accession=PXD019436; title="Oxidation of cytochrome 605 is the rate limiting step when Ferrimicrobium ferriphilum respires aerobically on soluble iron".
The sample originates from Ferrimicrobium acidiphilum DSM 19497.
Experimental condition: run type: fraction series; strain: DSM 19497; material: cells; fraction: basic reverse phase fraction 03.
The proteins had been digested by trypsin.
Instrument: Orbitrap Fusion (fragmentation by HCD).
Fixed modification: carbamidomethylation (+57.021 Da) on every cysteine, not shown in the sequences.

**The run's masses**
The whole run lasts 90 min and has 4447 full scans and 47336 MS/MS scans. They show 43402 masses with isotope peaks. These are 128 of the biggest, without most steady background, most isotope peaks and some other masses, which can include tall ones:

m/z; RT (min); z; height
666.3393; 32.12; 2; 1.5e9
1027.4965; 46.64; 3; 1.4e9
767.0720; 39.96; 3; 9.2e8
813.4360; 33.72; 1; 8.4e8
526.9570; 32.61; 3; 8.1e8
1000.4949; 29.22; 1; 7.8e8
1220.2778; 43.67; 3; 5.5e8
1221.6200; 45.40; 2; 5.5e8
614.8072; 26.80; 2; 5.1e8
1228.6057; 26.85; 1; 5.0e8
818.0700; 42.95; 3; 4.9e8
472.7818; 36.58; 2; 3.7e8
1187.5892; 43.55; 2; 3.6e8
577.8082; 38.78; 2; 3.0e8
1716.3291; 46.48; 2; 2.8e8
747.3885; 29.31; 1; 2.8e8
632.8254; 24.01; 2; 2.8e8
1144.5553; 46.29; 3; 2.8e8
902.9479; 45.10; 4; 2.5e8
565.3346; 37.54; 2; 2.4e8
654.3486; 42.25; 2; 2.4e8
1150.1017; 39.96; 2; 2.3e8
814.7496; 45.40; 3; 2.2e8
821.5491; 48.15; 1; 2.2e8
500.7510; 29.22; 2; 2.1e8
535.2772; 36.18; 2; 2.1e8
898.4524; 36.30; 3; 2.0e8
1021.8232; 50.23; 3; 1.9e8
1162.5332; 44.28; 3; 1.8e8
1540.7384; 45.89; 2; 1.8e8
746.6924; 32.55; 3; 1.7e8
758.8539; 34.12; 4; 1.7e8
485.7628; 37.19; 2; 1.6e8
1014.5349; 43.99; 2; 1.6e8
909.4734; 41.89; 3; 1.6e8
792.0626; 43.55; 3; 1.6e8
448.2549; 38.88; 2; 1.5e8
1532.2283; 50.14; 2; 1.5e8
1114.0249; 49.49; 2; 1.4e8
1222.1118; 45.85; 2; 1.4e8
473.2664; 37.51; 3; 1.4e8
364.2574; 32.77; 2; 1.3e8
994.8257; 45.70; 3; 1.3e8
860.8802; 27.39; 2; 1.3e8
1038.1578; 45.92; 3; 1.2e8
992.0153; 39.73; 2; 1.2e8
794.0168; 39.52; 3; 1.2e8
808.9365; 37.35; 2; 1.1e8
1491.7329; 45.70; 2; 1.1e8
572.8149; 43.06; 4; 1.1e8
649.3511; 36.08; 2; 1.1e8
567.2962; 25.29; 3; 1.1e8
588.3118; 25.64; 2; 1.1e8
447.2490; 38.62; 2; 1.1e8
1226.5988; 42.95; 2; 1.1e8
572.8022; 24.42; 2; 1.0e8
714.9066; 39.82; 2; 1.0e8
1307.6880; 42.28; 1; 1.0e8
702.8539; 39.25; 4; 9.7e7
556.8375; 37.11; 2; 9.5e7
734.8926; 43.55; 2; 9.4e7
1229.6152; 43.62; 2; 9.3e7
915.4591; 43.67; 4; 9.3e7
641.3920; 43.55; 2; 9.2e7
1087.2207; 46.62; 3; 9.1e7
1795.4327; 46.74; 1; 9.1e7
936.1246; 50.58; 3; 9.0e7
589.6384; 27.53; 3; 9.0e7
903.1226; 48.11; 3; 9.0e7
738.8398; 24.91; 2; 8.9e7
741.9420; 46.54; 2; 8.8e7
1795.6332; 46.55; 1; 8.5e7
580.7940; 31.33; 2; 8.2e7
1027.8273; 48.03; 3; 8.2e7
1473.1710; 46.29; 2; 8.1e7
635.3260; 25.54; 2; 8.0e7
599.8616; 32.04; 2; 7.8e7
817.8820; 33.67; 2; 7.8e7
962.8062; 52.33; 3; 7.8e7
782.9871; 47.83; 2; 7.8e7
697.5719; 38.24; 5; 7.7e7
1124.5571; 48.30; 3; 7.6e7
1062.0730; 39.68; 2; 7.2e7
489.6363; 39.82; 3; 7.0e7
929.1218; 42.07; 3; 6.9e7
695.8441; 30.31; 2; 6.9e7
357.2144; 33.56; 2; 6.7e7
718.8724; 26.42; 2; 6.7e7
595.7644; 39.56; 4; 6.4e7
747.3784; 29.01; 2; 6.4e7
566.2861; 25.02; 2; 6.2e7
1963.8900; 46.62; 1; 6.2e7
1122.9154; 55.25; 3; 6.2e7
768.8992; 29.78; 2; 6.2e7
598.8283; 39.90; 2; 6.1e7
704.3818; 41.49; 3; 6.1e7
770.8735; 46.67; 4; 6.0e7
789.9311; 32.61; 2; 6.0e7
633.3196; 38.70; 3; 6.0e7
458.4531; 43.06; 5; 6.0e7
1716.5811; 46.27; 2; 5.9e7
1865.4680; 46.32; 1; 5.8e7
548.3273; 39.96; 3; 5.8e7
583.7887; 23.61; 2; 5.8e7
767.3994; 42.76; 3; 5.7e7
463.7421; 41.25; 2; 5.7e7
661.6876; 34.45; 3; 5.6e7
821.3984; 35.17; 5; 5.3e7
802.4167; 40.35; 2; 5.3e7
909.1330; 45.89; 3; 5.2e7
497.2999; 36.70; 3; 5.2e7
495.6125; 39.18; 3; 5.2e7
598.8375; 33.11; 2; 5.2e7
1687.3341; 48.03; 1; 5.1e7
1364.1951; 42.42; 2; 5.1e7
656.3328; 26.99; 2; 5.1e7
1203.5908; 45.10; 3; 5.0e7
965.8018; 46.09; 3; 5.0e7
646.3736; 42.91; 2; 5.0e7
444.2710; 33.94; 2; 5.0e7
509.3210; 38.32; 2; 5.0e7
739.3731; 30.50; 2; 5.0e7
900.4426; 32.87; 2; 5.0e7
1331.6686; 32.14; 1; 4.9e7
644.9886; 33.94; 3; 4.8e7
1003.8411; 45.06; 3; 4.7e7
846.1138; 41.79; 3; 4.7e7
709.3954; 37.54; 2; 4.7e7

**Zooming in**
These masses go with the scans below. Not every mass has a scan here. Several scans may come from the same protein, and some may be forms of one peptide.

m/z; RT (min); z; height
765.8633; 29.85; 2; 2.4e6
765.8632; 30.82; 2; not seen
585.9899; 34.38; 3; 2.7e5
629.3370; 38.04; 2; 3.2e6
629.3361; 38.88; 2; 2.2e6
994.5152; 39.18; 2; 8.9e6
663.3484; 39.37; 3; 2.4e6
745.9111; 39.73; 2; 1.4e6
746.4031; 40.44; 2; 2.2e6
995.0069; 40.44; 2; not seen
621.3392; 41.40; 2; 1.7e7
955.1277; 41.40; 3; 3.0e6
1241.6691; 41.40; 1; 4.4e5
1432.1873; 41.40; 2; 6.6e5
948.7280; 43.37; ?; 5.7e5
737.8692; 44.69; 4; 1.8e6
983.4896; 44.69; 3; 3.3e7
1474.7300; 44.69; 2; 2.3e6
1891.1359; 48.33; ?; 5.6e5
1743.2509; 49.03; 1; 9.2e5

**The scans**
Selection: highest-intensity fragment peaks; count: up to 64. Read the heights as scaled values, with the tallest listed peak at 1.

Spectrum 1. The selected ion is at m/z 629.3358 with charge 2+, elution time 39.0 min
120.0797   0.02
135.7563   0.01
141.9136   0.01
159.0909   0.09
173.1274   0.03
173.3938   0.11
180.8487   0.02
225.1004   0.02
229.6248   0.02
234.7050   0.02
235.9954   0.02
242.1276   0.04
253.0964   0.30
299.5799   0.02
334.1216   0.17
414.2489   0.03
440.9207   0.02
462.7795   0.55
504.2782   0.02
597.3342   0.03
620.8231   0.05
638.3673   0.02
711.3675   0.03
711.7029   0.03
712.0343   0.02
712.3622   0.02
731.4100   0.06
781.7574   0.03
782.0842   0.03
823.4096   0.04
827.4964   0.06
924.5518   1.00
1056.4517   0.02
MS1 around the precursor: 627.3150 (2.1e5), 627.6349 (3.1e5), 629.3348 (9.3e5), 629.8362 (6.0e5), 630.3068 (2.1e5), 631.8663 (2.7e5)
Top hit: WM[+15.9949]PPLIISER (0.85)
From: (S)-3-amino-2-methylpropionate transaminase (davT1, A0A0D8FYL7)
Matched peaks:
120.0797   0.02 <none>
135.7563   0.01 <none>
141.9136   0.01 <none>
159.0909   0.09 <imm(W)>
173.1274   0.03 <none>
173.3938   0.11 <none>
180.8487   0.02 <none>
225.1004   0.02 <none>
229.6248   0.02 <none>
234.7050   0.02 <none>
235.9954   0.02 <none>
242.1276   0.04 <none>
253.0964   0.30 <none>
299.5799   0.02 <none>
334.1216   0.17 <b2>
414.2489   0.03 <y7^2+>
440.9207   0.02 <none>
462.7795   0.55 <y8^2+>
504.2782   0.02 <y4>
597.3342   0.03 <precursor-CH4SO^2+>
620.8231   0.05 <precursor-NH3^2+>
638.3673   0.02 <none>
711.3675   0.03 <none>
711.7029   0.03 <none>
712.0343   0.02 <none>
712.3622   0.02 <none>
731.4100   0.06 <none>
781.7574   0.03 <none>
782.0842   0.03 <none>
823.4096   0.04 <none>
827.4964   0.06 <y7>
924.5518   1.00 <y8>
1056.4517   0.02 <none>

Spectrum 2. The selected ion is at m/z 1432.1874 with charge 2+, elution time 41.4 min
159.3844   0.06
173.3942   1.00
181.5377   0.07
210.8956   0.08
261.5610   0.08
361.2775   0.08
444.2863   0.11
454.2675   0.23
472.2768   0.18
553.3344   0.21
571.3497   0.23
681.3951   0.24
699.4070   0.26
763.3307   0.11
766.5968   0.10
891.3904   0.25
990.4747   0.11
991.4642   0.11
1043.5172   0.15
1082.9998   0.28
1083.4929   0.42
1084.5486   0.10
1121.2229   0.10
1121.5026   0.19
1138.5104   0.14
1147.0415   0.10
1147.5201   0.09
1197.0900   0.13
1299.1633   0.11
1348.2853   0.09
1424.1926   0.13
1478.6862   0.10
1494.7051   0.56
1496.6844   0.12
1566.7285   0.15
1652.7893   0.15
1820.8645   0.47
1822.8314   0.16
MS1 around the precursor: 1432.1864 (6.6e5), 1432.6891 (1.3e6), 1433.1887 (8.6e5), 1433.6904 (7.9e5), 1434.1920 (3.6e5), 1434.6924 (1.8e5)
Top hit: TLTGVVQPSCPASAPLYMVQCNWQR (0.90)
From: N,N-dimethylformamidase beta subunit-like C-terminal domain-containing protein (FEAC_25180, A0A0D8FRJ6)
Matched peaks:
159.3844   0.06 <none>
173.3942   1.00 <none>
181.5377   0.07 <none>
210.8956   0.08 <none>
261.5610   0.08 <none>
361.2775   0.08 <none>
444.2863   0.11 <a5>
454.2675   0.23 <b5-H2O>
472.2768   0.18 <b5>
553.3344   0.21 <b6-H2O>
571.3497   0.23 <b6>
681.3951   0.24 <b7-H2O>
699.4070   0.26 <b7>
763.3307   0.11 <y5>
766.5968   0.10 <none>
891.3904   0.25 <y6>
990.4747   0.11 <y7>
991.4642   0.11 <none>
1043.5172   0.15 <b10>
1082.9998   0.28 <y18^2+>
1083.4929   0.42 <y18^2+ isotope>
1084.5486   0.10 <none>
1121.2229   0.10 <none>
1121.5026   0.19 <y8>
1138.5104   0.14 <y19-NH3^2+>
1147.0415   0.10 <y19^2+>
1147.5201   0.09 <none>
1197.0900   0.13 <none>
1299.1633   0.11 <none>
1348.2853   0.09 <none>
1424.1926   0.13 <none>
1478.6862   0.10 <none>
1494.7051   0.56 <y11>
1496.6844   0.12 <none>
1566.7285   0.15 <none>
1652.7893   0.15 <y13>
1820.8645   0.47 <y15>
1822.8314   0.16 <none>

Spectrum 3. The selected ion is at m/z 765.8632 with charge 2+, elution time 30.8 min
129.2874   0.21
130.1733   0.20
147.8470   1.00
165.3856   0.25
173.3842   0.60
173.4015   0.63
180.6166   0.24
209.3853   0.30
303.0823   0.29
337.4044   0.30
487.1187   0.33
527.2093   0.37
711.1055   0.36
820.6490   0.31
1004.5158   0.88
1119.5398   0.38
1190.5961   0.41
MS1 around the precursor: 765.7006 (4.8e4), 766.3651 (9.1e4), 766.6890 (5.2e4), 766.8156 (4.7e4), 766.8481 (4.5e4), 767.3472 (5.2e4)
Top hit: DPQADPLYGVN[+0.9840]NAR (0.35) / DPQADPLYGVNN[+0.9840]AR (0.15)
Localization is not certain.
From: N,N-dimethylformamidase beta subunit-like C-terminal domain-containing protein (FEAC_25180, A0A0D8FRJ6), if the peptide is right
Matched peaks, taking the likeliest candidate:
129.2874   0.21 <none>
130.1733   0.20 <none>
147.8470   1.00 <none>
165.3856   0.25 <none>
173.3842   0.60 <none>
173.4015   0.63 <none>
180.6166   0.24 <none>
209.3853   0.30 <none>
303.0823   0.29 <none>
337.4044   0.30 <none>
487.1187   0.33 <none>
527.2093   0.37 <b5>
711.1055   0.36 <none>
820.6490   0.31 <none>
1004.5158   0.88 <y9>
1119.5398   0.38 <y10>
1190.5961   0.41 <y11>

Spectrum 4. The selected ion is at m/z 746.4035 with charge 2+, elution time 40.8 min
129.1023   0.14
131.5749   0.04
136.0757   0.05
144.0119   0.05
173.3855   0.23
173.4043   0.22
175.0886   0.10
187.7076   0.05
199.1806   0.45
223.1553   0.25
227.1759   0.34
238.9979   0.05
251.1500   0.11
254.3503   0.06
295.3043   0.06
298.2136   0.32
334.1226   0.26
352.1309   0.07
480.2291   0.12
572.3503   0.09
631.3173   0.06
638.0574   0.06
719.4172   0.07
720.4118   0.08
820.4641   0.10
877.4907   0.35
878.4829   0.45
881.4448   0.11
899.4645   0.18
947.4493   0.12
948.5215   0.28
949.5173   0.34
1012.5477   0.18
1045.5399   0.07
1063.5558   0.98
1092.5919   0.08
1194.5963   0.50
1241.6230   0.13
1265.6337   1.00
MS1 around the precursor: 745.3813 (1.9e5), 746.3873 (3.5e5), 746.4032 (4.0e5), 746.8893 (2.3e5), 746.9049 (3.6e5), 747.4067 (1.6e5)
Top hit: IIAMN[+0.9840]AGTFGNIIR (0.95)
From: (S)-3-amino-2-methylpropionate transaminase (davT1, A0A0D8FYL7)
Matched peaks:
129.1023   0.14 <none>
131.5749   0.04 <none>
136.0757   0.05 <none>
144.0119   0.05 <none>
173.3855   0.23 <none>
173.4043   0.22 <none>
175.0886   0.10 <none>
187.7076   0.05 <none>
199.1806   0.45 <a2>
223.1553   0.25 <none>
227.1759   0.34 <b2>
238.9979   0.05 <none>
251.1500   0.11 <none>
254.3503   0.06 <none>
295.3043   0.06 <none>
298.2136   0.32 <b3>
334.1226   0.26 <none>
352.1309   0.07 <none>
480.2291   0.12 <none>
572.3503   0.09 <y5>
631.3173   0.06 <none>
638.0574   0.06 <none>
719.4172   0.07 <y6>
720.4118   0.08 <none>
820.4641   0.10 <y7>
877.4907   0.35 <y8>
878.4829   0.45 <none>
881.4448   0.11 <none>
899.4645   0.18 <none>
947.4493   0.12 <none>
948.5215   0.28 <y9>
949.5173   0.34 <none>
1012.5477   0.18 <none>
1045.5399   0.07 <y10-H2O>
1063.5558   0.98 <y10>
1092.5919   0.08 <none>
1194.5963   0.50 <y11>
1241.6230   0.13 <none>
1265.6337   1.00 <y12>

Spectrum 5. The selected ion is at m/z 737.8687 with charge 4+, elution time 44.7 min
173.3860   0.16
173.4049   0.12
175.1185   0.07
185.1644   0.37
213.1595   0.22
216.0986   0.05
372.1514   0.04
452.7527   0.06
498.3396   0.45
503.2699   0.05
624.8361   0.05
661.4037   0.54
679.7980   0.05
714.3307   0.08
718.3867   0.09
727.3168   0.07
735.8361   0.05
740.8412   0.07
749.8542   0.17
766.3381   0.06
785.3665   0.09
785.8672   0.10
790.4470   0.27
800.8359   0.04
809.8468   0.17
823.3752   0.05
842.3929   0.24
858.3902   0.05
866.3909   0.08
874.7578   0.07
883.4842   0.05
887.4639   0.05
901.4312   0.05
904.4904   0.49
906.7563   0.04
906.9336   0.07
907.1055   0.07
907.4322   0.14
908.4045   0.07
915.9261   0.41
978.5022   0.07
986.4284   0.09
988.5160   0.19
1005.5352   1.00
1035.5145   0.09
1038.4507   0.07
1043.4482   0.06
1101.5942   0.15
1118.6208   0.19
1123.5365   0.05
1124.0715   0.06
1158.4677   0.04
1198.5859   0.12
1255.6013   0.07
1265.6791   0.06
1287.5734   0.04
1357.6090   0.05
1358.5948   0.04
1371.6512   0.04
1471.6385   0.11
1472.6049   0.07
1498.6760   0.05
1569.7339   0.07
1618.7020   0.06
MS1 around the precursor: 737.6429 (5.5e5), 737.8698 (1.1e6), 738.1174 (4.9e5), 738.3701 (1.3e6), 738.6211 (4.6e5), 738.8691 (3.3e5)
Top hit: VLSFDRPYGYGN[+0.9840]GAANFLTNEYPLIR (0.95)
From: N,N-dimethylformamidase beta subunit-like C-terminal domain-containing protein (FEAC_25180, A0A0D8FRJ6)
Matched peaks:
173.3860   0.16 <none>
173.4049   0.12 <none>
175.1185   0.07 <y1>
185.1644   0.37 <a2>
213.1595   0.22 <b2>
216.0986   0.05 <int(TN)>
372.1514   0.04 <none>
452.7527   0.06 <y7^2+>
498.3396   0.45 <y4>
503.2699   0.05 <y8^2+>
624.8361   0.05 <y10-NH3^2+>
661.4037   0.54 <y5>
679.7980   0.05 <none>
714.3307   0.08 <b13^2+>
718.3867   0.09 <b6>
727.3168   0.07 <none>
735.8361   0.05 <none>
740.8412   0.07 <b14-H2O^2+>
749.8542   0.17 <b14^2+>
766.3381   0.06 <none>
785.3665   0.09 <b15^2+>
785.8672   0.10 <b15^2+ isotope>
790.4470   0.27 <y6>
800.8359   0.04 <none>
809.8468   0.17 <none>
823.3752   0.05 <none>
842.3929   0.24 <b16^2+>
858.3902   0.05 <none>
866.3909   0.08 <none>
874.7578   0.07 <none>
883.4842   0.05 <none>
887.4639   0.05 <y7-NH3>
901.4312   0.05 <none>
904.4904   0.49 <y7>
906.7563   0.04 <none>
906.9336   0.07 <none>
907.1055   0.07 <none>
907.4322   0.14 <none>
908.4045   0.07 <none>
915.9261   0.41 <b17^2+>
978.5022   0.07 <b8>
986.4284   0.09 <none>
988.5160   0.19 <y8-NH3>
1005.5352   1.00 <y8>
1035.5145   0.09 <b9>
1038.4507   0.07 <none>
1043.4482   0.06 <none>
1101.5942   0.15 <y9-NH3>
1118.6208   0.19 <y9>
1123.5365   0.05 <none>
1124.0715   0.06 <none>
1158.4677   0.04 <none>
1198.5859   0.12 <b10>
1255.6013   0.07 <b11>
1265.6791   0.06 <y10>
1287.5734   0.04 <none>
1357.6090   0.05 <none>
1358.5948   0.04 <none>
1371.6512   0.04 <none>
1471.6385   0.11 <none>
1472.6049   0.07 <none>
1498.6760   0.05 <b14>
1569.7339   0.07 <b15>
1618.7020   0.06 <none>

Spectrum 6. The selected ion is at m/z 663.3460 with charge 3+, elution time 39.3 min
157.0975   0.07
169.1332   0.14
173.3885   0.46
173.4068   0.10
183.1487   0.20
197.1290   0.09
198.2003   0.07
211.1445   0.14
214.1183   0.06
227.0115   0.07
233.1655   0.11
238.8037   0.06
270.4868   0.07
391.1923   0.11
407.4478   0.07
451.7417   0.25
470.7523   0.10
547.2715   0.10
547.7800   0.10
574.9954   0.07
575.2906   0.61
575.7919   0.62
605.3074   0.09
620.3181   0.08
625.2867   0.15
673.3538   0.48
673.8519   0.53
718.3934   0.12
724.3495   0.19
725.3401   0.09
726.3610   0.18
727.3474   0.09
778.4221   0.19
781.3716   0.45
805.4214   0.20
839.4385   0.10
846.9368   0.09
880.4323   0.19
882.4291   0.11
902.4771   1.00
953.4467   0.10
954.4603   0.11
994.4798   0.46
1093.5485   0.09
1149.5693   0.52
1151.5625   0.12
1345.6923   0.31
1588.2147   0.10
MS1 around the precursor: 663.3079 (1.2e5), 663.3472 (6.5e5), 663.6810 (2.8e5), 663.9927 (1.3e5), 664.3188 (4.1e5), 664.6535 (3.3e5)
Top hit: LFGNGPTGLTQPSIANWSK (0.60)
From: N,N-dimethylformamidase beta subunit-like C-terminal domain-containing protein (FEAC_25180, A0A0D8FRJ6), if the peptide is right
Matched peaks:
157.0975   0.07 <none>
169.1332   0.14 <none>
173.3885   0.46 <none>
173.4068   0.10 <none>
183.1487   0.20 <none>
197.1290   0.09 <none>
198.2003   0.07 <none>
211.1445   0.14 <none>
214.1183   0.06 <none>
227.0115   0.07 <none>
233.1655   0.11 <a2>
238.8037   0.06 <none>
270.4868   0.07 <none>
391.1923   0.11 <none>
407.4478   0.07 <none>
451.7417   0.25 <y8^2+>
470.7523   0.10 <none>
547.2715   0.10 <none>
547.7800   0.10 <none>
574.9954   0.07 <none>
575.2906   0.61 <none>
575.7919   0.62 <none>
605.3074   0.09 <y5>
620.3181   0.08 <none>
625.2867   0.15 <none>
673.3538   0.48 <none>
673.8519   0.53 <none>
718.3934   0.12 <y6>
724.3495   0.19 <none>
725.3401   0.09 <none>
726.3610   0.18 <b8-H2O>
727.3474   0.09 <b8-NH3>
778.4221   0.19 <none>
781.3716   0.45 <none>
805.4214   0.20 <y7>
839.4385   0.10 <b9-H2O>
846.9368   0.09 <none>
880.4323   0.19 <none>
882.4291   0.11 <none>
902.4771   1.00 <y8>
953.4467   0.10 <none>
954.4603   0.11 <none>
994.4798   0.46 <none>
1093.5485   0.09 <none>
1149.5693   0.52 <none>
1151.5625   0.12 <none>
1345.6923   0.31 <none>
1588.2147   0.10 <none>
Likely also present: HIDAGMVGVNVPIPVPVAYHSFGGSK (4+, m/z 662.85): 724.35: b7; 781.37: b8; 880.43: b9; 953.45: y9; 994.48: b10; 1093.55: b11; 1149.57: y11; 1345.69: y13

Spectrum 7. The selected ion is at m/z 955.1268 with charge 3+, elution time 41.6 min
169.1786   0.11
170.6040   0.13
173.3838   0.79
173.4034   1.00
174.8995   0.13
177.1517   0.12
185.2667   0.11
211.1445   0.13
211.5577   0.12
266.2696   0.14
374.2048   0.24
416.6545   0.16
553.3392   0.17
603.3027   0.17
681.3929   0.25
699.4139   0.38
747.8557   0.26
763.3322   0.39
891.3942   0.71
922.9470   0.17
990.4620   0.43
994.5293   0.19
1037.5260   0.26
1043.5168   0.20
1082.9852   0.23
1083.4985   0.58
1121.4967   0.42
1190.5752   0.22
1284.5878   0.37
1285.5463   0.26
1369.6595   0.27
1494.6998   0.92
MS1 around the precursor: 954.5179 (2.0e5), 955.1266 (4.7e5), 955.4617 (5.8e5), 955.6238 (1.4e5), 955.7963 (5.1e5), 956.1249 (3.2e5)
Same neutral mass as scan 2, at another charge and at about the same time. The peaks in common include that scan's b7, b10, y5, y6, y7, y8, y11 and y18^2+.
Top hit: TLTGVVQPSCPASAPLYMVQCNWQR (0.90)
From: N,N-dimethylformamidase beta subunit-like C-terminal domain-containing protein (FEAC_25180, A0A0D8FRJ6)
Matched peaks:
169.1786   0.11 <none>
170.6040   0.13 <none>
173.3838   0.79 <none>
173.4034   1.00 <none>
174.8995   0.13 <none>
177.1517   0.12 <none>
185.2667   0.11 <none>
211.1445   0.13 <int(PL)>
211.5577   0.12 <none>
266.2696   0.14 <none>
374.2048   0.24 <none>
416.6545   0.16 <none>
553.3392   0.17 <b6-H2O>
603.3027   0.17 <y4>
681.3929   0.25 <b7-H2O>
699.4139   0.38 <b7>
747.8557   0.26 <y11^2+>
763.3322   0.39 <y5>
891.3942   0.71 <y6>
922.9470   0.17 <none>
990.4620   0.43 <y7>
994.5293   0.19 <none>
1037.5260   0.26 <none>
1043.5168   0.20 <b10>
1082.9852   0.23 <y18^2+>
1083.4985   0.58 <none>
1121.4967   0.42 <y8>
1190.5752   0.22 <none>
1284.5878   0.37 <none>
1285.5463   0.26 <none>
1369.6595   0.27 <b14>
1494.6998   0.92 <y11>

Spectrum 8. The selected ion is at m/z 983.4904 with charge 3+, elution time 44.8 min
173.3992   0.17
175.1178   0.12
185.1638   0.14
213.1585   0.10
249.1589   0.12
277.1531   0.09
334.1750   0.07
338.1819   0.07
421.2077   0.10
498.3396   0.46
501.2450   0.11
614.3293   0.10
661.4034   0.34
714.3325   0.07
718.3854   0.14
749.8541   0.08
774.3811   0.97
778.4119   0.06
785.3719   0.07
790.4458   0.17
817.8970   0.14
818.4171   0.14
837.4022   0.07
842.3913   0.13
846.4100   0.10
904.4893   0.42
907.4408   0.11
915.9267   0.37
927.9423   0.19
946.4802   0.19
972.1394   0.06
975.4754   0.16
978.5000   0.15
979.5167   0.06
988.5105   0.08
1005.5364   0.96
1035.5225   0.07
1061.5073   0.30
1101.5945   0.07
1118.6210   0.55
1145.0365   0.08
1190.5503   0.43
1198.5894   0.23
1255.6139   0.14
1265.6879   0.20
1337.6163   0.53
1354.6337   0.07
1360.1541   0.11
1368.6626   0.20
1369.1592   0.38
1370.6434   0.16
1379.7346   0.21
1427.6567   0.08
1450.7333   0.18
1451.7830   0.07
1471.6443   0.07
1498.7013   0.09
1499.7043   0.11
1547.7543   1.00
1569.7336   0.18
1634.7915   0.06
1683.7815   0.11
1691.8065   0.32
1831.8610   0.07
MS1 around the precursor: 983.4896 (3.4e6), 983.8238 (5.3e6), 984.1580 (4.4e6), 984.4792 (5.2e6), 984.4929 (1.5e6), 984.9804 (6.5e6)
Same neutral mass as scan 5, in a different charge state and at about the same time. Shared peaks include that scan's y1, y4, y5, y6, y7, y8, y9 and y10.
Top hit: VLSFDRPYGYGN[+0.9840]GAANFLTNEYPLIR (0.98)
From: N,N-dimethylformamidase beta subunit-like C-terminal domain-containing protein (FEAC_25180, A0A0D8FRJ6)
Matched peaks:
173.3992   0.17 <none>
175.1178   0.12 <y1>
185.1638   0.14 <a2>
213.1585   0.10 <b2>
249.1589   0.12 <none>
277.1531   0.09 <none>
334.1750   0.07 <none>
338.1819   0.07 <none>
421.2077   0.10 <none>
498.3396   0.46 <y4>
501.2450   0.11 <none>
614.3293   0.10 <none>
661.4034   0.34 <y5>
714.3325   0.07 <b13^2+>
718.3854   0.14 <b6>
749.8541   0.08 <b14^2+>
774.3811   0.97 <none>
778.4119   0.06 <none>
785.3719   0.07 <b15^2+>
790.4458   0.17 <y6>
817.8970   0.14 <none>
818.4171   0.14 <none>
837.4022   0.07 <none>
842.3913   0.13 <b16^2+>
846.4100   0.10 <none>
904.4893   0.42 <y7>
907.4408   0.11 <none>
915.9267   0.37 <b17^2+>
927.9423   0.19 <none>
946.4802   0.19 <none>
972.1394   0.06 <none>
975.4754   0.16 <none>
978.5000   0.15 <b8>
979.5167   0.06 <none>
988.5105   0.08 <y8-NH3>
1005.5364   0.96 <y8>
1035.5225   0.07 <b9>
1061.5073   0.30 <none>
1101.5945   0.07 <y9-NH3>
1118.6210   0.55 <y9>
1145.0365   0.08 <none>
1190.5503   0.43 <none>
1198.5894   0.23 <b10>
1255.6139   0.14 <b11>
1265.6879   0.20 <y10>
1337.6163   0.53 <none>
1354.6337   0.07 <none>
1360.1541   0.11 <y24-NH3^2+>
1368.6626   0.20 <y24^2+>
1369.1592   0.38 <y24^2+ isotope>
1370.6434   0.16 <b12>
1379.7346   0.21 <y11>
1427.6567   0.08 <b13>
1450.7333   0.18 <none>
1451.7830   0.07 <none>
1471.6443   0.07 <none>
1498.7013   0.09 <b14>
1499.7043   0.11 <b14 isotope>
1547.7543   1.00 <none>
1569.7336   0.18 <b15>
1634.7915   0.06 <none>
1683.7815   0.11 <b16>
1691.8065   0.32 <none>
1831.8610   0.07 <none>

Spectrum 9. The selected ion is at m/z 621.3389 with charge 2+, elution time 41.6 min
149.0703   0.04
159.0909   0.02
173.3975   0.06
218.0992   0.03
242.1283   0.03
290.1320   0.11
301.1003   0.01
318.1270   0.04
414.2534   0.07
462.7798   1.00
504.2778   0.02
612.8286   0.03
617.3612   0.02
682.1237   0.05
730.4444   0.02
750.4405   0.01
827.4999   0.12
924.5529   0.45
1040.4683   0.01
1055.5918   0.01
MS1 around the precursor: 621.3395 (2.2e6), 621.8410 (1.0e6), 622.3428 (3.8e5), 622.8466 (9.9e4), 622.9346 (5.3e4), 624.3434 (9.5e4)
Against scan 1, this peptide measures about 15.99 Da lighter. The peaks in common include scan 1's y4, y7, y7^2+, y8 and y8^2+. Shifted by that mass: scan 1's b2 to 318.13.
Top hit: WMPPLIISER (0.99)
From: (S)-3-amino-2-methylpropionate transaminase (davT1, A0A0D8FYL7)
Matched peaks:
149.0703   0.04 <none>
159.0909   0.02 <imm(W)>
173.3975   0.06 <none>
218.0992   0.03 <none>
242.1283   0.03 <none>
290.1320   0.11 <a2>
301.1003   0.01 <none>
318.1270   0.04 <b2>
414.2534   0.07 <y7^2+>
462.7798   1.00 <y8^2+>
504.2778   0.02 <y4>
612.8286   0.03 <precursor-NH3^2+>
617.3612   0.02 <y5>
682.1237   0.05 <none>
730.4444   0.02 <y6>
750.4405   0.01 <none>
827.4999   0.12 <y7>
924.5529   0.45 <y8>
1040.4683   0.01 <none>
1055.5918   0.01 <y9>

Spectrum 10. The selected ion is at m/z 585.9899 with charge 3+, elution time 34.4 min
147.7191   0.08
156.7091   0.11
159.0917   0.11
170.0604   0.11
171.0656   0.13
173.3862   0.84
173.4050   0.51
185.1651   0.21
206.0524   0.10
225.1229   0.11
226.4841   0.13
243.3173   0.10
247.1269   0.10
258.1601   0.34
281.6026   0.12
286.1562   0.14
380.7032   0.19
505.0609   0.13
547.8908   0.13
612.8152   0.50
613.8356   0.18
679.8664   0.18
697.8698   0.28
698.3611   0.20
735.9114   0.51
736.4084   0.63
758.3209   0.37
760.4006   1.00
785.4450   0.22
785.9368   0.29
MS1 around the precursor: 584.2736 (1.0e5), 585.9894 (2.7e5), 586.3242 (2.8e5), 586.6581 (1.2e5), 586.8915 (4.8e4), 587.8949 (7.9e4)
Top hit: WVINQNKLPGTTAWK (0.60)
From: N,N-dimethylformamidase beta subunit-like C-terminal domain-containing protein (FEAC_25180, A0A0D8FRJ6), if the peptide is right
Matched peaks:
147.7191   0.08 <none>
156.7091   0.11 <none>
159.0917   0.11 <imm(W)>
170.0604   0.11 <none>
171.0656   0.13 <none>
173.3862   0.84 <none>
173.4050   0.51 <none>
185.1651   0.21 <none>
206.0524   0.10 <none>
225.1229   0.11 <none>
226.4841   0.13 <none>
243.3173   0.10 <none>
247.1269   0.10 <none>
258.1601   0.34 <a2>
281.6026   0.12 <none>
286.1562   0.14 <b2>
380.7032   0.19 <y7^2+>
505.0609   0.13 <none>
547.8908   0.13 <none>
612.8152   0.50 <none>
613.8356   0.18 <y11-NH3^2+>
679.8664   0.18 <none>
697.8698   0.28 <none>
698.3611   0.20 <none>
735.9114   0.51 <y13^2+>
736.4084   0.63 <y13^2+ isotope>
758.3209   0.37 <none>
760.4006   1.00 <y7>
785.4450   0.22 <y14^2+>
785.9368   0.29 <none>

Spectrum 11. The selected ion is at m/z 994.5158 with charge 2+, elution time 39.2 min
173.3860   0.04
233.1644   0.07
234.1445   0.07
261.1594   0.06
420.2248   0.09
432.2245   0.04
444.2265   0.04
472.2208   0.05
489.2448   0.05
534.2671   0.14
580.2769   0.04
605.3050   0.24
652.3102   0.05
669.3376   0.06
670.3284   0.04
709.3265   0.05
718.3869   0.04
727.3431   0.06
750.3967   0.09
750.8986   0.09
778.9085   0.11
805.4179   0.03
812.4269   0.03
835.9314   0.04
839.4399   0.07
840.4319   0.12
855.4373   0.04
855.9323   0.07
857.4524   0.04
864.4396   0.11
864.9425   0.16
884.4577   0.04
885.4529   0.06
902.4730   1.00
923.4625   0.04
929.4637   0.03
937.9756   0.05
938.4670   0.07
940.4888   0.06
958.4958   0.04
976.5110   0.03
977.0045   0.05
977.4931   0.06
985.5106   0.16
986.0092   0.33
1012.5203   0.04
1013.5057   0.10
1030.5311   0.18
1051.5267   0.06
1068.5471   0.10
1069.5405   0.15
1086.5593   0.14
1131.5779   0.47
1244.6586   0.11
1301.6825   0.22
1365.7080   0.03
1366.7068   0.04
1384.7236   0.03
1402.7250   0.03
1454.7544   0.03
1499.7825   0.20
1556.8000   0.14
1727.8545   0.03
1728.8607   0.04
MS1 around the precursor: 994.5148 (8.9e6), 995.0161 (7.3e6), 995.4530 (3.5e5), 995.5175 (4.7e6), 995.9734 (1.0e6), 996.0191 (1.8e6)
Top hit: LFGNGPTGLTQPSIANWSK (0.99)
From: N,N-dimethylformamidase beta subunit-like C-terminal domain-containing protein (FEAC_25180, A0A0D8FRJ6)
Matched peaks:
173.3860   0.04 <none>
233.1644   0.07 <a2>
234.1445   0.07 <y2>
261.1594   0.06 <b2>
420.2248   0.09 <y3>
432.2245   0.04 <b4>
444.2265   0.04 <none>
472.2208   0.05 <b5-NH3>
489.2448   0.05 <b5>
534.2671   0.14 <y4>
580.2769   0.04 <none>
605.3050   0.24 <y5>
652.3102   0.05 <none>
669.3376   0.06 <b7-H2O>
670.3284   0.04 <none>
709.3265   0.05 <none>
718.3869   0.04 <y6>
727.3431   0.06 <b8-NH3>
750.3967   0.09 <y14^2+>
750.8986   0.09 <y14^2+ isotope>
778.9085   0.11 <y15^2+>
805.4179   0.03 <y7>
812.4269   0.03 <none>
835.9314   0.04 <y16^2+>
839.4399   0.07 <b9-H2O>
840.4319   0.12 <b9-NH3>
855.4373   0.04 <y17-H2O^2+>
855.9323   0.07 <y17-NH3^2+>
857.4524   0.04 <b9>
864.4396   0.11 <y17^2+>
864.9425   0.16 <y17^2+ isotope>
884.4577   0.04 <y8-H2O>
885.4529   0.06 <y8-NH3>
902.4730   1.00 <y8>
923.4625   0.04 <none>
929.4637   0.03 <y18-NH3^2+>
937.9756   0.05 <y18^2+>
938.4670   0.07 <none>
940.4888   0.06 <b10-H2O>
958.4958   0.04 <b10>
976.5110   0.03 <none>
977.0045   0.05 <none>
977.4931   0.06 <none>
985.5106   0.16 <precursor-H2O^2+>
986.0092   0.33 <precursor-NH3^2+>
1012.5203   0.04 <y9-H2O>
1013.5057   0.10 <y9-NH3>
1030.5311   0.18 <y9>
1051.5267   0.06 <none>
1068.5471   0.10 <b11-H2O>
1069.5405   0.15 <b11-NH3>
1086.5593   0.14 <b11>
1131.5779   0.47 <y10>
1244.6586   0.11 <y11>
1301.6825   0.22 <y12>
1365.7080   0.03 <b14-H2O>
1366.7068   0.04 <b14-NH3>
1384.7236   0.03 <y13-H2O>
1402.7250   0.03 <y13>
1454.7544   0.03 <b15>
1499.7825   0.20 <y14>
1556.8000   0.14 <y15>
1727.8545   0.03 <y17>
1728.8607   0.04 <y17 isotope>

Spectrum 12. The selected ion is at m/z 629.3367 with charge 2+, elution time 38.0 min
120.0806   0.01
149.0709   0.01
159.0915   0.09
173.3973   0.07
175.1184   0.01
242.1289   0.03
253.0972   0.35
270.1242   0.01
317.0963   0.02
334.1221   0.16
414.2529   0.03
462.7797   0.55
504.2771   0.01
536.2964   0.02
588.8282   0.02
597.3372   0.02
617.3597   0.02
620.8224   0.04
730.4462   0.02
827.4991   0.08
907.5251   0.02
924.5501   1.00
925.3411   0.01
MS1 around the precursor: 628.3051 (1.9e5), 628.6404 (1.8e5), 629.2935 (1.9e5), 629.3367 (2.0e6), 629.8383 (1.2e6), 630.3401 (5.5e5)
The same precursor as scan 1. Recurring here: scan 1's b2, y4, y7, y7^2+, y8 and y8^2+.
Top hit: WM[+15.9949]PPLIISER (0.99)
From: (S)-3-amino-2-methylpropionate transaminase (davT1, A0A0D8FYL7)
Matched peaks:
120.0806   0.01 <none>
149.0709   0.01 <none>
159.0915   0.09 <imm(W)>
173.3973   0.07 <none>
175.1184   0.01 <y1>
242.1289   0.03 <none>
253.0972   0.35 <none>
270.1242   0.01 <b2-CH4SO>
317.0963   0.02 <none>
334.1221   0.16 <b2>
414.2529   0.03 <y7^2+>
462.7797   0.55 <y8^2+>
504.2771   0.01 <y4>
536.2964   0.02 <y9^2+>
588.8282   0.02 <none>
597.3372   0.02 <precursor-CH4SO^2+>
617.3597   0.02 <y5>
620.8224   0.04 <precursor-NH3^2+>
730.4462   0.02 <y6>
827.4991   0.08 <y7>
907.5251   0.02 <y8-NH3>
924.5501   1.00 <y8>
925.3411   0.01 <none>

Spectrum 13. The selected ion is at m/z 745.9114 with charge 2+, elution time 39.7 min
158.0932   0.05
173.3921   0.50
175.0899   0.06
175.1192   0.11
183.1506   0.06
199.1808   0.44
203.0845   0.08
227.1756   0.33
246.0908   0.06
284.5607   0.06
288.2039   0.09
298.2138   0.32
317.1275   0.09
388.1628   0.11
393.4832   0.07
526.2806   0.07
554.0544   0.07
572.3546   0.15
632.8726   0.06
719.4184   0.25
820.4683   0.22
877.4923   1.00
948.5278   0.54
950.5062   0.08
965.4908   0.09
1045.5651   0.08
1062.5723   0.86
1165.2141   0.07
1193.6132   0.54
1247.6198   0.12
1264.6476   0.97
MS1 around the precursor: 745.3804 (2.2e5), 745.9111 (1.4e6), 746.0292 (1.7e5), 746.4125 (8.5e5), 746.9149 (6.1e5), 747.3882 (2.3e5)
Relative to scan 4, the neutral mass is about 0.98 Da lighter. Shared peaks include that scan's b2, b3, y5, y6, y7, y8 and y9. Shifted by that mass: that scan's y10 to 1062.57, y11 to 1193.61, y12 to 1264.65.
Top hit: IIAMNAGTFGNIIR (0.99)
From: (S)-3-amino-2-methylpropionate transaminase (davT1, A0A0D8FYL7)
Matched peaks:
158.0932   0.05 <y1-NH3>
173.3921   0.50 <none>
175.0899   0.06 <int(AM-CO)>
175.1192   0.11 <y1>
183.1506   0.06 <none>
199.1808   0.44 <a2>
203.0845   0.08 <int(AM)>
227.1756   0.33 <b2>
246.0908   0.06 <int(MN)>
284.5607   0.06 <none>
288.2039   0.09 <y2>
298.2138   0.32 <b3>
317.1275   0.09 <int(AMN)>
388.1628   0.11 <int(AMNA)>
393.4832   0.07 <none>
526.2806   0.07 <none>
554.0544   0.07 <none>
572.3546   0.15 <y5>
632.8726   0.06 <none>
719.4184   0.25 <y6>
820.4683   0.22 <y7>
877.4923   1.00 <y8>
948.5278   0.54 <y9>
950.5062   0.08 <none>
965.4908   0.09 <none>
1045.5651   0.08 <none>
1062.5723   0.86 <y10>
1165.2141   0.07 <none>
1193.6132   0.54 <y11>
1247.6198   0.12 <y12-NH3>
1264.6476   0.97 <y12>

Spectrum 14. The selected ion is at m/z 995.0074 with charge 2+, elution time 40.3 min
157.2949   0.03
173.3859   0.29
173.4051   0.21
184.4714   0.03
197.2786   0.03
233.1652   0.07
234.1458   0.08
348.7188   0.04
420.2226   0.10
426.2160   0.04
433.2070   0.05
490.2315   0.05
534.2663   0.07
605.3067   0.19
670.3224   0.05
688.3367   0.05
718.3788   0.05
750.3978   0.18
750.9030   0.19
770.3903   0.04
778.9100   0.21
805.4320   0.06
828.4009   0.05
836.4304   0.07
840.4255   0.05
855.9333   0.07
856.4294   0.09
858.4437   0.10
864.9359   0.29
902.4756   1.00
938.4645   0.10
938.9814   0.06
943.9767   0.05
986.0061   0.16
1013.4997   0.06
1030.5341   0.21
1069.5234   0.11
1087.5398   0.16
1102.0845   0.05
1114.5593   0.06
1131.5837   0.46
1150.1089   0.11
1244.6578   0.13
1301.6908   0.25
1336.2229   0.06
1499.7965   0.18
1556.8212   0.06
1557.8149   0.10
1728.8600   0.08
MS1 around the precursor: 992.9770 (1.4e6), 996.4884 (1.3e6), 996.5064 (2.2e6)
Against scan 11, the neutral mass is about 0.98 Da heavier. Shared peaks include scan 11's y9, y10, y11, y12, y14, y14^2+, y15 and y15^2+. Shifted by that mass, divided by the ion's charge: that scan's b4 to 433.21, b5 to 490.23, b9 to 858.44, b11 to 1087.54, y16^2+ to 836.43.
Top hit: LFGN[+0.9840]GPTGLTQPSIANWSK (0.95)
From: N,N-dimethylformamidase beta subunit-like C-terminal domain-containing protein (FEAC_25180, A0A0D8FRJ6)
Matched peaks:
157.2949   0.03 <none>
173.3859   0.29 <none>
173.4051   0.21 <none>
184.4714   0.03 <none>
197.2786   0.03 <none>
233.1652   0.07 <a2>
234.1458   0.08 <y2>
348.7188   0.04 <none>
420.2226   0.10 <y3>
426.2160   0.04 <none>
433.2070   0.05 <b4>
490.2315   0.05 <b5>
534.2663   0.07 <y4>
605.3067   0.19 <y5>
670.3224   0.05 <b7-H2O>
688.3367   0.05 <b7>
718.3788   0.05 <y6>
750.3978   0.18 <y14^2+>
750.9030   0.19 <y14^2+ isotope>
770.3903   0.04 <y15-NH3^2+>
778.9100   0.21 <y15^2+>
805.4320   0.06 <y7>
828.4009   0.05 <none>
836.4304   0.07 <y16^2+>
840.4255   0.05 <b9-H2O>
855.9333   0.07 <y17-H2O^2+>
856.4294   0.09 <y17-NH3^2+>
858.4437   0.10 <b9>
864.9359   0.29 <y17^2+>
902.4756   1.00 <y8>
938.4645   0.10 <y18^2+>
938.9814   0.06 <none>
943.9767   0.05 <none>
986.0061   0.16 <precursor-H2O^2+>
1013.4997   0.06 <y9-NH3>
1030.5341   0.21 <y9>
1069.5234   0.11 <b11-H2O>
1087.5398   0.16 <b11>
1102.0845   0.05 <none>
1114.5593   0.06 <y10-NH3>
1131.5837   0.46 <y10>
1150.1089   0.11 <none>
1244.6578   0.13 <y11>
1301.6908   0.25 <y12>
1336.2229   0.06 <none>
1499.7965   0.18 <y14>
1556.8212   0.06 <y15>
1557.8149   0.10 <y15 isotope>
1728.8600   0.08 <y17>

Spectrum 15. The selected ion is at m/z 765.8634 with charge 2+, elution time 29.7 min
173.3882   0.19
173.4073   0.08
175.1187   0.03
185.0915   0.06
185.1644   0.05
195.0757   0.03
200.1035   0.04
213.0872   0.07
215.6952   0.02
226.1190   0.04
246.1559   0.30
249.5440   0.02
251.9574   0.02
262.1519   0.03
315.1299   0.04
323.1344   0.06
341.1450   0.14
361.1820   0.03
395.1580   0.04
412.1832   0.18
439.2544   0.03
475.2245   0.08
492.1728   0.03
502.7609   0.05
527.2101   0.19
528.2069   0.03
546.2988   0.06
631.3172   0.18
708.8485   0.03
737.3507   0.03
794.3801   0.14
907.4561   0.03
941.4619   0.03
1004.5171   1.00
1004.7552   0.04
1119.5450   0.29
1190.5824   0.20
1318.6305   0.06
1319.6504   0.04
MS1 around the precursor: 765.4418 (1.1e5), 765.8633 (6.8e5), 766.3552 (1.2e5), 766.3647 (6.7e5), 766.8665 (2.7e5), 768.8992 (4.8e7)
Top hit: DPQADPLYGVNN[+0.9840]AR (0.98)
From: N,N-dimethylformamidase beta subunit-like C-terminal domain-containing protein (FEAC_25180, A0A0D8FRJ6)
Matched peaks:
173.3882   0.19 <none>
173.4073   0.08 <none>
175.1187   0.03 <y1>
185.0915   0.06 <a2>
185.1644   0.05 <none>
195.0757   0.03 <b2-H2O>
200.1035   0.04 <int(QA)>
213.0872   0.07 <b2>
215.6952   0.02 <none>
226.1190   0.04 <int(PQ)>
246.1559   0.30 <y2>
249.5440   0.02 <none>
251.9574   0.02 <none>
262.1519   0.03 <none>
315.1299   0.04 <int(QAD)>
323.1344   0.06 <b3-H2O>
341.1450   0.14 <b3>
361.1820   0.03 <y3>
395.1580   0.04 <b4-NH3>
412.1832   0.18 <b4>
439.2544   0.03 <none>
475.2245   0.08 <y4>
492.1728   0.03 <none>
502.7609   0.05 <y9^2+>
527.2101   0.19 <b5>
528.2069   0.03 <none>
546.2988   0.06 <none>
631.3172   0.18 <y6>
708.8485   0.03 <none>
737.3507   0.03 <b7>
794.3801   0.14 <y7>
907.4561   0.03 <y8>
941.4619   0.03 <none>
1004.5171   1.00 <y9>
1004.7552   0.04 <none>
1119.5450   0.29 <y10>
1190.5824   0.20 <y11>
1318.6305   0.06 <y12>
1319.6504   0.04 <none>

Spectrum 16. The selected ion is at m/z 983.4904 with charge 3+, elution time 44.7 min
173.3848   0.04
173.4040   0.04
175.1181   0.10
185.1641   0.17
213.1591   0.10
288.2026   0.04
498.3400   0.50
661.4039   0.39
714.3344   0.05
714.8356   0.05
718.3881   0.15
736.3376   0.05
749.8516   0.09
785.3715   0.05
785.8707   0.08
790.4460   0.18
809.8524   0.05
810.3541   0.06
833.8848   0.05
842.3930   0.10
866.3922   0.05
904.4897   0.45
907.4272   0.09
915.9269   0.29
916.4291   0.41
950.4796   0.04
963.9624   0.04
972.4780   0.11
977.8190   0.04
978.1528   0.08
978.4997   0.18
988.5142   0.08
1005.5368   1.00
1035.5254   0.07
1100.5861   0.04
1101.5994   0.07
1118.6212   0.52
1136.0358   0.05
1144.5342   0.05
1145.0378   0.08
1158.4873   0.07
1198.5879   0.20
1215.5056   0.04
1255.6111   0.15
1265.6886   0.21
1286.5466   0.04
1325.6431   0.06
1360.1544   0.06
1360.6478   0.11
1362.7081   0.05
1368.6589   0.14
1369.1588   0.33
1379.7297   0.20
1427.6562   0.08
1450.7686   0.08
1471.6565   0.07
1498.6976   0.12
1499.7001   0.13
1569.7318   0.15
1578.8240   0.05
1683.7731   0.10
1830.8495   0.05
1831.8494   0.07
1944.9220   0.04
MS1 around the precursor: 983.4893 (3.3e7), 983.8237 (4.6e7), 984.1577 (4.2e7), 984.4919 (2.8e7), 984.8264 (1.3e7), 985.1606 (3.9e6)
Same precursor as scan 8 and at about the same time. Shared peaks include scan 8's y5, y6, y7, y8, y9, y10, y11 and y24^2+.
Top hit: VLSFDRPYGYGN[+0.9840]GAANFLTNEYPLIR (0.98)
From: N,N-dimethylformamidase beta subunit-like C-terminal domain-containing protein (FEAC_25180, A0A0D8FRJ6)
Matched peaks:
173.3848   0.04 <none>
173.4040   0.04 <none>
175.1181   0.10 <y1>
185.1641   0.17 <a2>
213.1591   0.10 <b2>
288.2026   0.04 <y2>
498.3400   0.50 <y4>
661.4039   0.39 <y5>
714.3344   0.05 <b13^2+>
714.8356   0.05 <b13^2+ isotope>
718.3881   0.15 <b6>
736.3376   0.05 <none>
749.8516   0.09 <b14^2+>
785.3715   0.05 <b15^2+>
785.8707   0.08 <b15^2+ isotope>
790.4460   0.18 <y6>
809.8524   0.05 <none>
810.3541   0.06 <none>
833.8848   0.05 <b16-NH3^2+>
842.3930   0.10 <b16^2+>
866.3922   0.05 <none>
904.4897   0.45 <y7>
907.4272   0.09 <none>
915.9269   0.29 <b17^2+>
916.4291   0.41 <b17^2+ isotope>
950.4796   0.04 <none>
963.9624   0.04 <b18-NH3^2+>
972.4780   0.11 <none>
977.8190   0.04 <precursor-NH3^3+>
978.1528   0.08 <precursor-NH3^3+ isotope>
978.4997   0.18 <b8>
988.5142   0.08 <y8-NH3>
1005.5368   1.00 <y8>
1035.5254   0.07 <b9>
1100.5861   0.04 <none>
1101.5994   0.07 <y9-NH3>
1118.6212   0.52 <y9>
1136.0358   0.05 <none>
1144.5342   0.05 <b21^2+>
1145.0378   0.08 <b21^2+ isotope>
1158.4873   0.07 <none>
1198.5879   0.20 <b10>
1215.5056   0.04 <none>
1255.6111   0.15 <b11>
1265.6886   0.21 <y10>
1286.5466   0.04 <none>
1325.6431   0.06 <none>
1360.1544   0.06 <y24-NH3^2+>
1360.6478   0.11 <y24-NH3^2+ isotope>
1362.7081   0.05 <y11-NH3>
1368.6589   0.14 <y24^2+>
1369.1588   0.33 <y24^2+ isotope>
1379.7297   0.20 <y11>
1427.6562   0.08 <b13>
1450.7686   0.08 <y12>
1471.6565   0.07 <none>
1498.6976   0.12 <b14>
1499.7001   0.13 <b14 isotope>
1569.7318   0.15 <b15>
1578.8240   0.05 <y14>
1683.7731   0.10 <b16>
1830.8495   0.05 <b17>
1831.8494   0.07 <b17 isotope>
1944.9220   0.04 <none>

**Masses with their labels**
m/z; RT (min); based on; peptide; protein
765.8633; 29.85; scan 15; DPQADPLYGVNN[+0.9840]AR; N,N-dimethylformamidase beta subunit-like C-terminal domain-containing protein (A0A0D8FRJ6)
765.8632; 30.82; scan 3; DPQADPLYGVN[+0.9840]NAR (only a guess); N,N-dimethylformamidase beta subunit-like C-terminal domain-containing protein (A0A0D8FRJ6), if the peptide is right
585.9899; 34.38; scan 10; WVINQNKLPGTTAWK (uncertain); N,N-dimethylformamidase beta subunit-like C-terminal domain-containing protein (A0A0D8FRJ6), if the peptide is right
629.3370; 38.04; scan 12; WM[+15.9949]PPLIISER; davT1
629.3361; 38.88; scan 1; WM[+15.9949]PPLIISER; davT1
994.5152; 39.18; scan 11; LFGNGPTGLTQPSIANWSK; N,N-dimethylformamidase beta subunit-like C-terminal domain-containing protein (A0A0D8FRJ6)
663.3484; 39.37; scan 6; LFGNGPTGLTQPSIANWSK (uncertain); N,N-dimethylformamidase beta subunit-like C-terminal domain-containing protein (A0A0D8FRJ6), if the peptide is right
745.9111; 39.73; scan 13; IIAMNAGTFGNIIR; davT1
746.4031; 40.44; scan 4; IIAMN[+0.9840]AGTFGNIIR; davT1
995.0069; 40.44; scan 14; LFGN[+0.9840]GPTGLTQPSIANWSK; N,N-dimethylformamidase beta subunit-like C-terminal domain-containing protein (A0A0D8FRJ6)
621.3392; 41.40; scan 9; WMPPLIISER; davT1
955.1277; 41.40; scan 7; TLTGVVQPSCPASAPLYMVQCNWQR; N,N-dimethylformamidase beta subunit-like C-terminal domain-containing protein (A0A0D8FRJ6)
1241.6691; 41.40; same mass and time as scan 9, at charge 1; WMPPLIISER; davT1
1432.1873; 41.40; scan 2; TLTGVVQPSCPASAPLYMVQCNWQR; N,N-dimethylformamidase beta subunit-like C-terminal domain-containing protein (A0A0D8FRJ6)
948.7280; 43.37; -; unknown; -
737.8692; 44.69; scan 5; VLSFDRPYGYGN[+0.9840]GAANFLTNEYPLIR; N,N-dimethylformamidase beta subunit-like C-terminal domain-containing protein (A0A0D8FRJ6)
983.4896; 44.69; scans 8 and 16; VLSFDRPYGYGN[+0.9840]GAANFLTNEYPLIR; N,N-dimethylformamidase beta subunit-like C-terminal domain-containing protein (A0A0D8FRJ6)
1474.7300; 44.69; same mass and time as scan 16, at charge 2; VLSFDRPYGYGN[+0.9840]GAANFLTNEYPLIR; N,N-dimethylformamidase beta subunit-like C-terminal domain-containing protein (A0A0D8FRJ6)
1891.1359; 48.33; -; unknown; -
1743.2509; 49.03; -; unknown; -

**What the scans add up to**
- Scans 1, 4, 9, 12 and 13: 2 peptides of (S)-3-amino-2-methylpropionate transaminase (davT1, A0A0D8FYL7). These scans cover residues 378-401 of its 418 residues.
- Scans 2, 5, 7, 8, 11, 14, 15 and 16: 4 peptides of N,N-dimethylformamidase beta subunit-like C-terminal domain-containing protein (FEAC_25180, A0A0D8FRJ6). These scans cover residues 146-170, 250-275, 362-375 and 521-539 of its 542 residues. Scans 3, 6 and 10 may belong here too.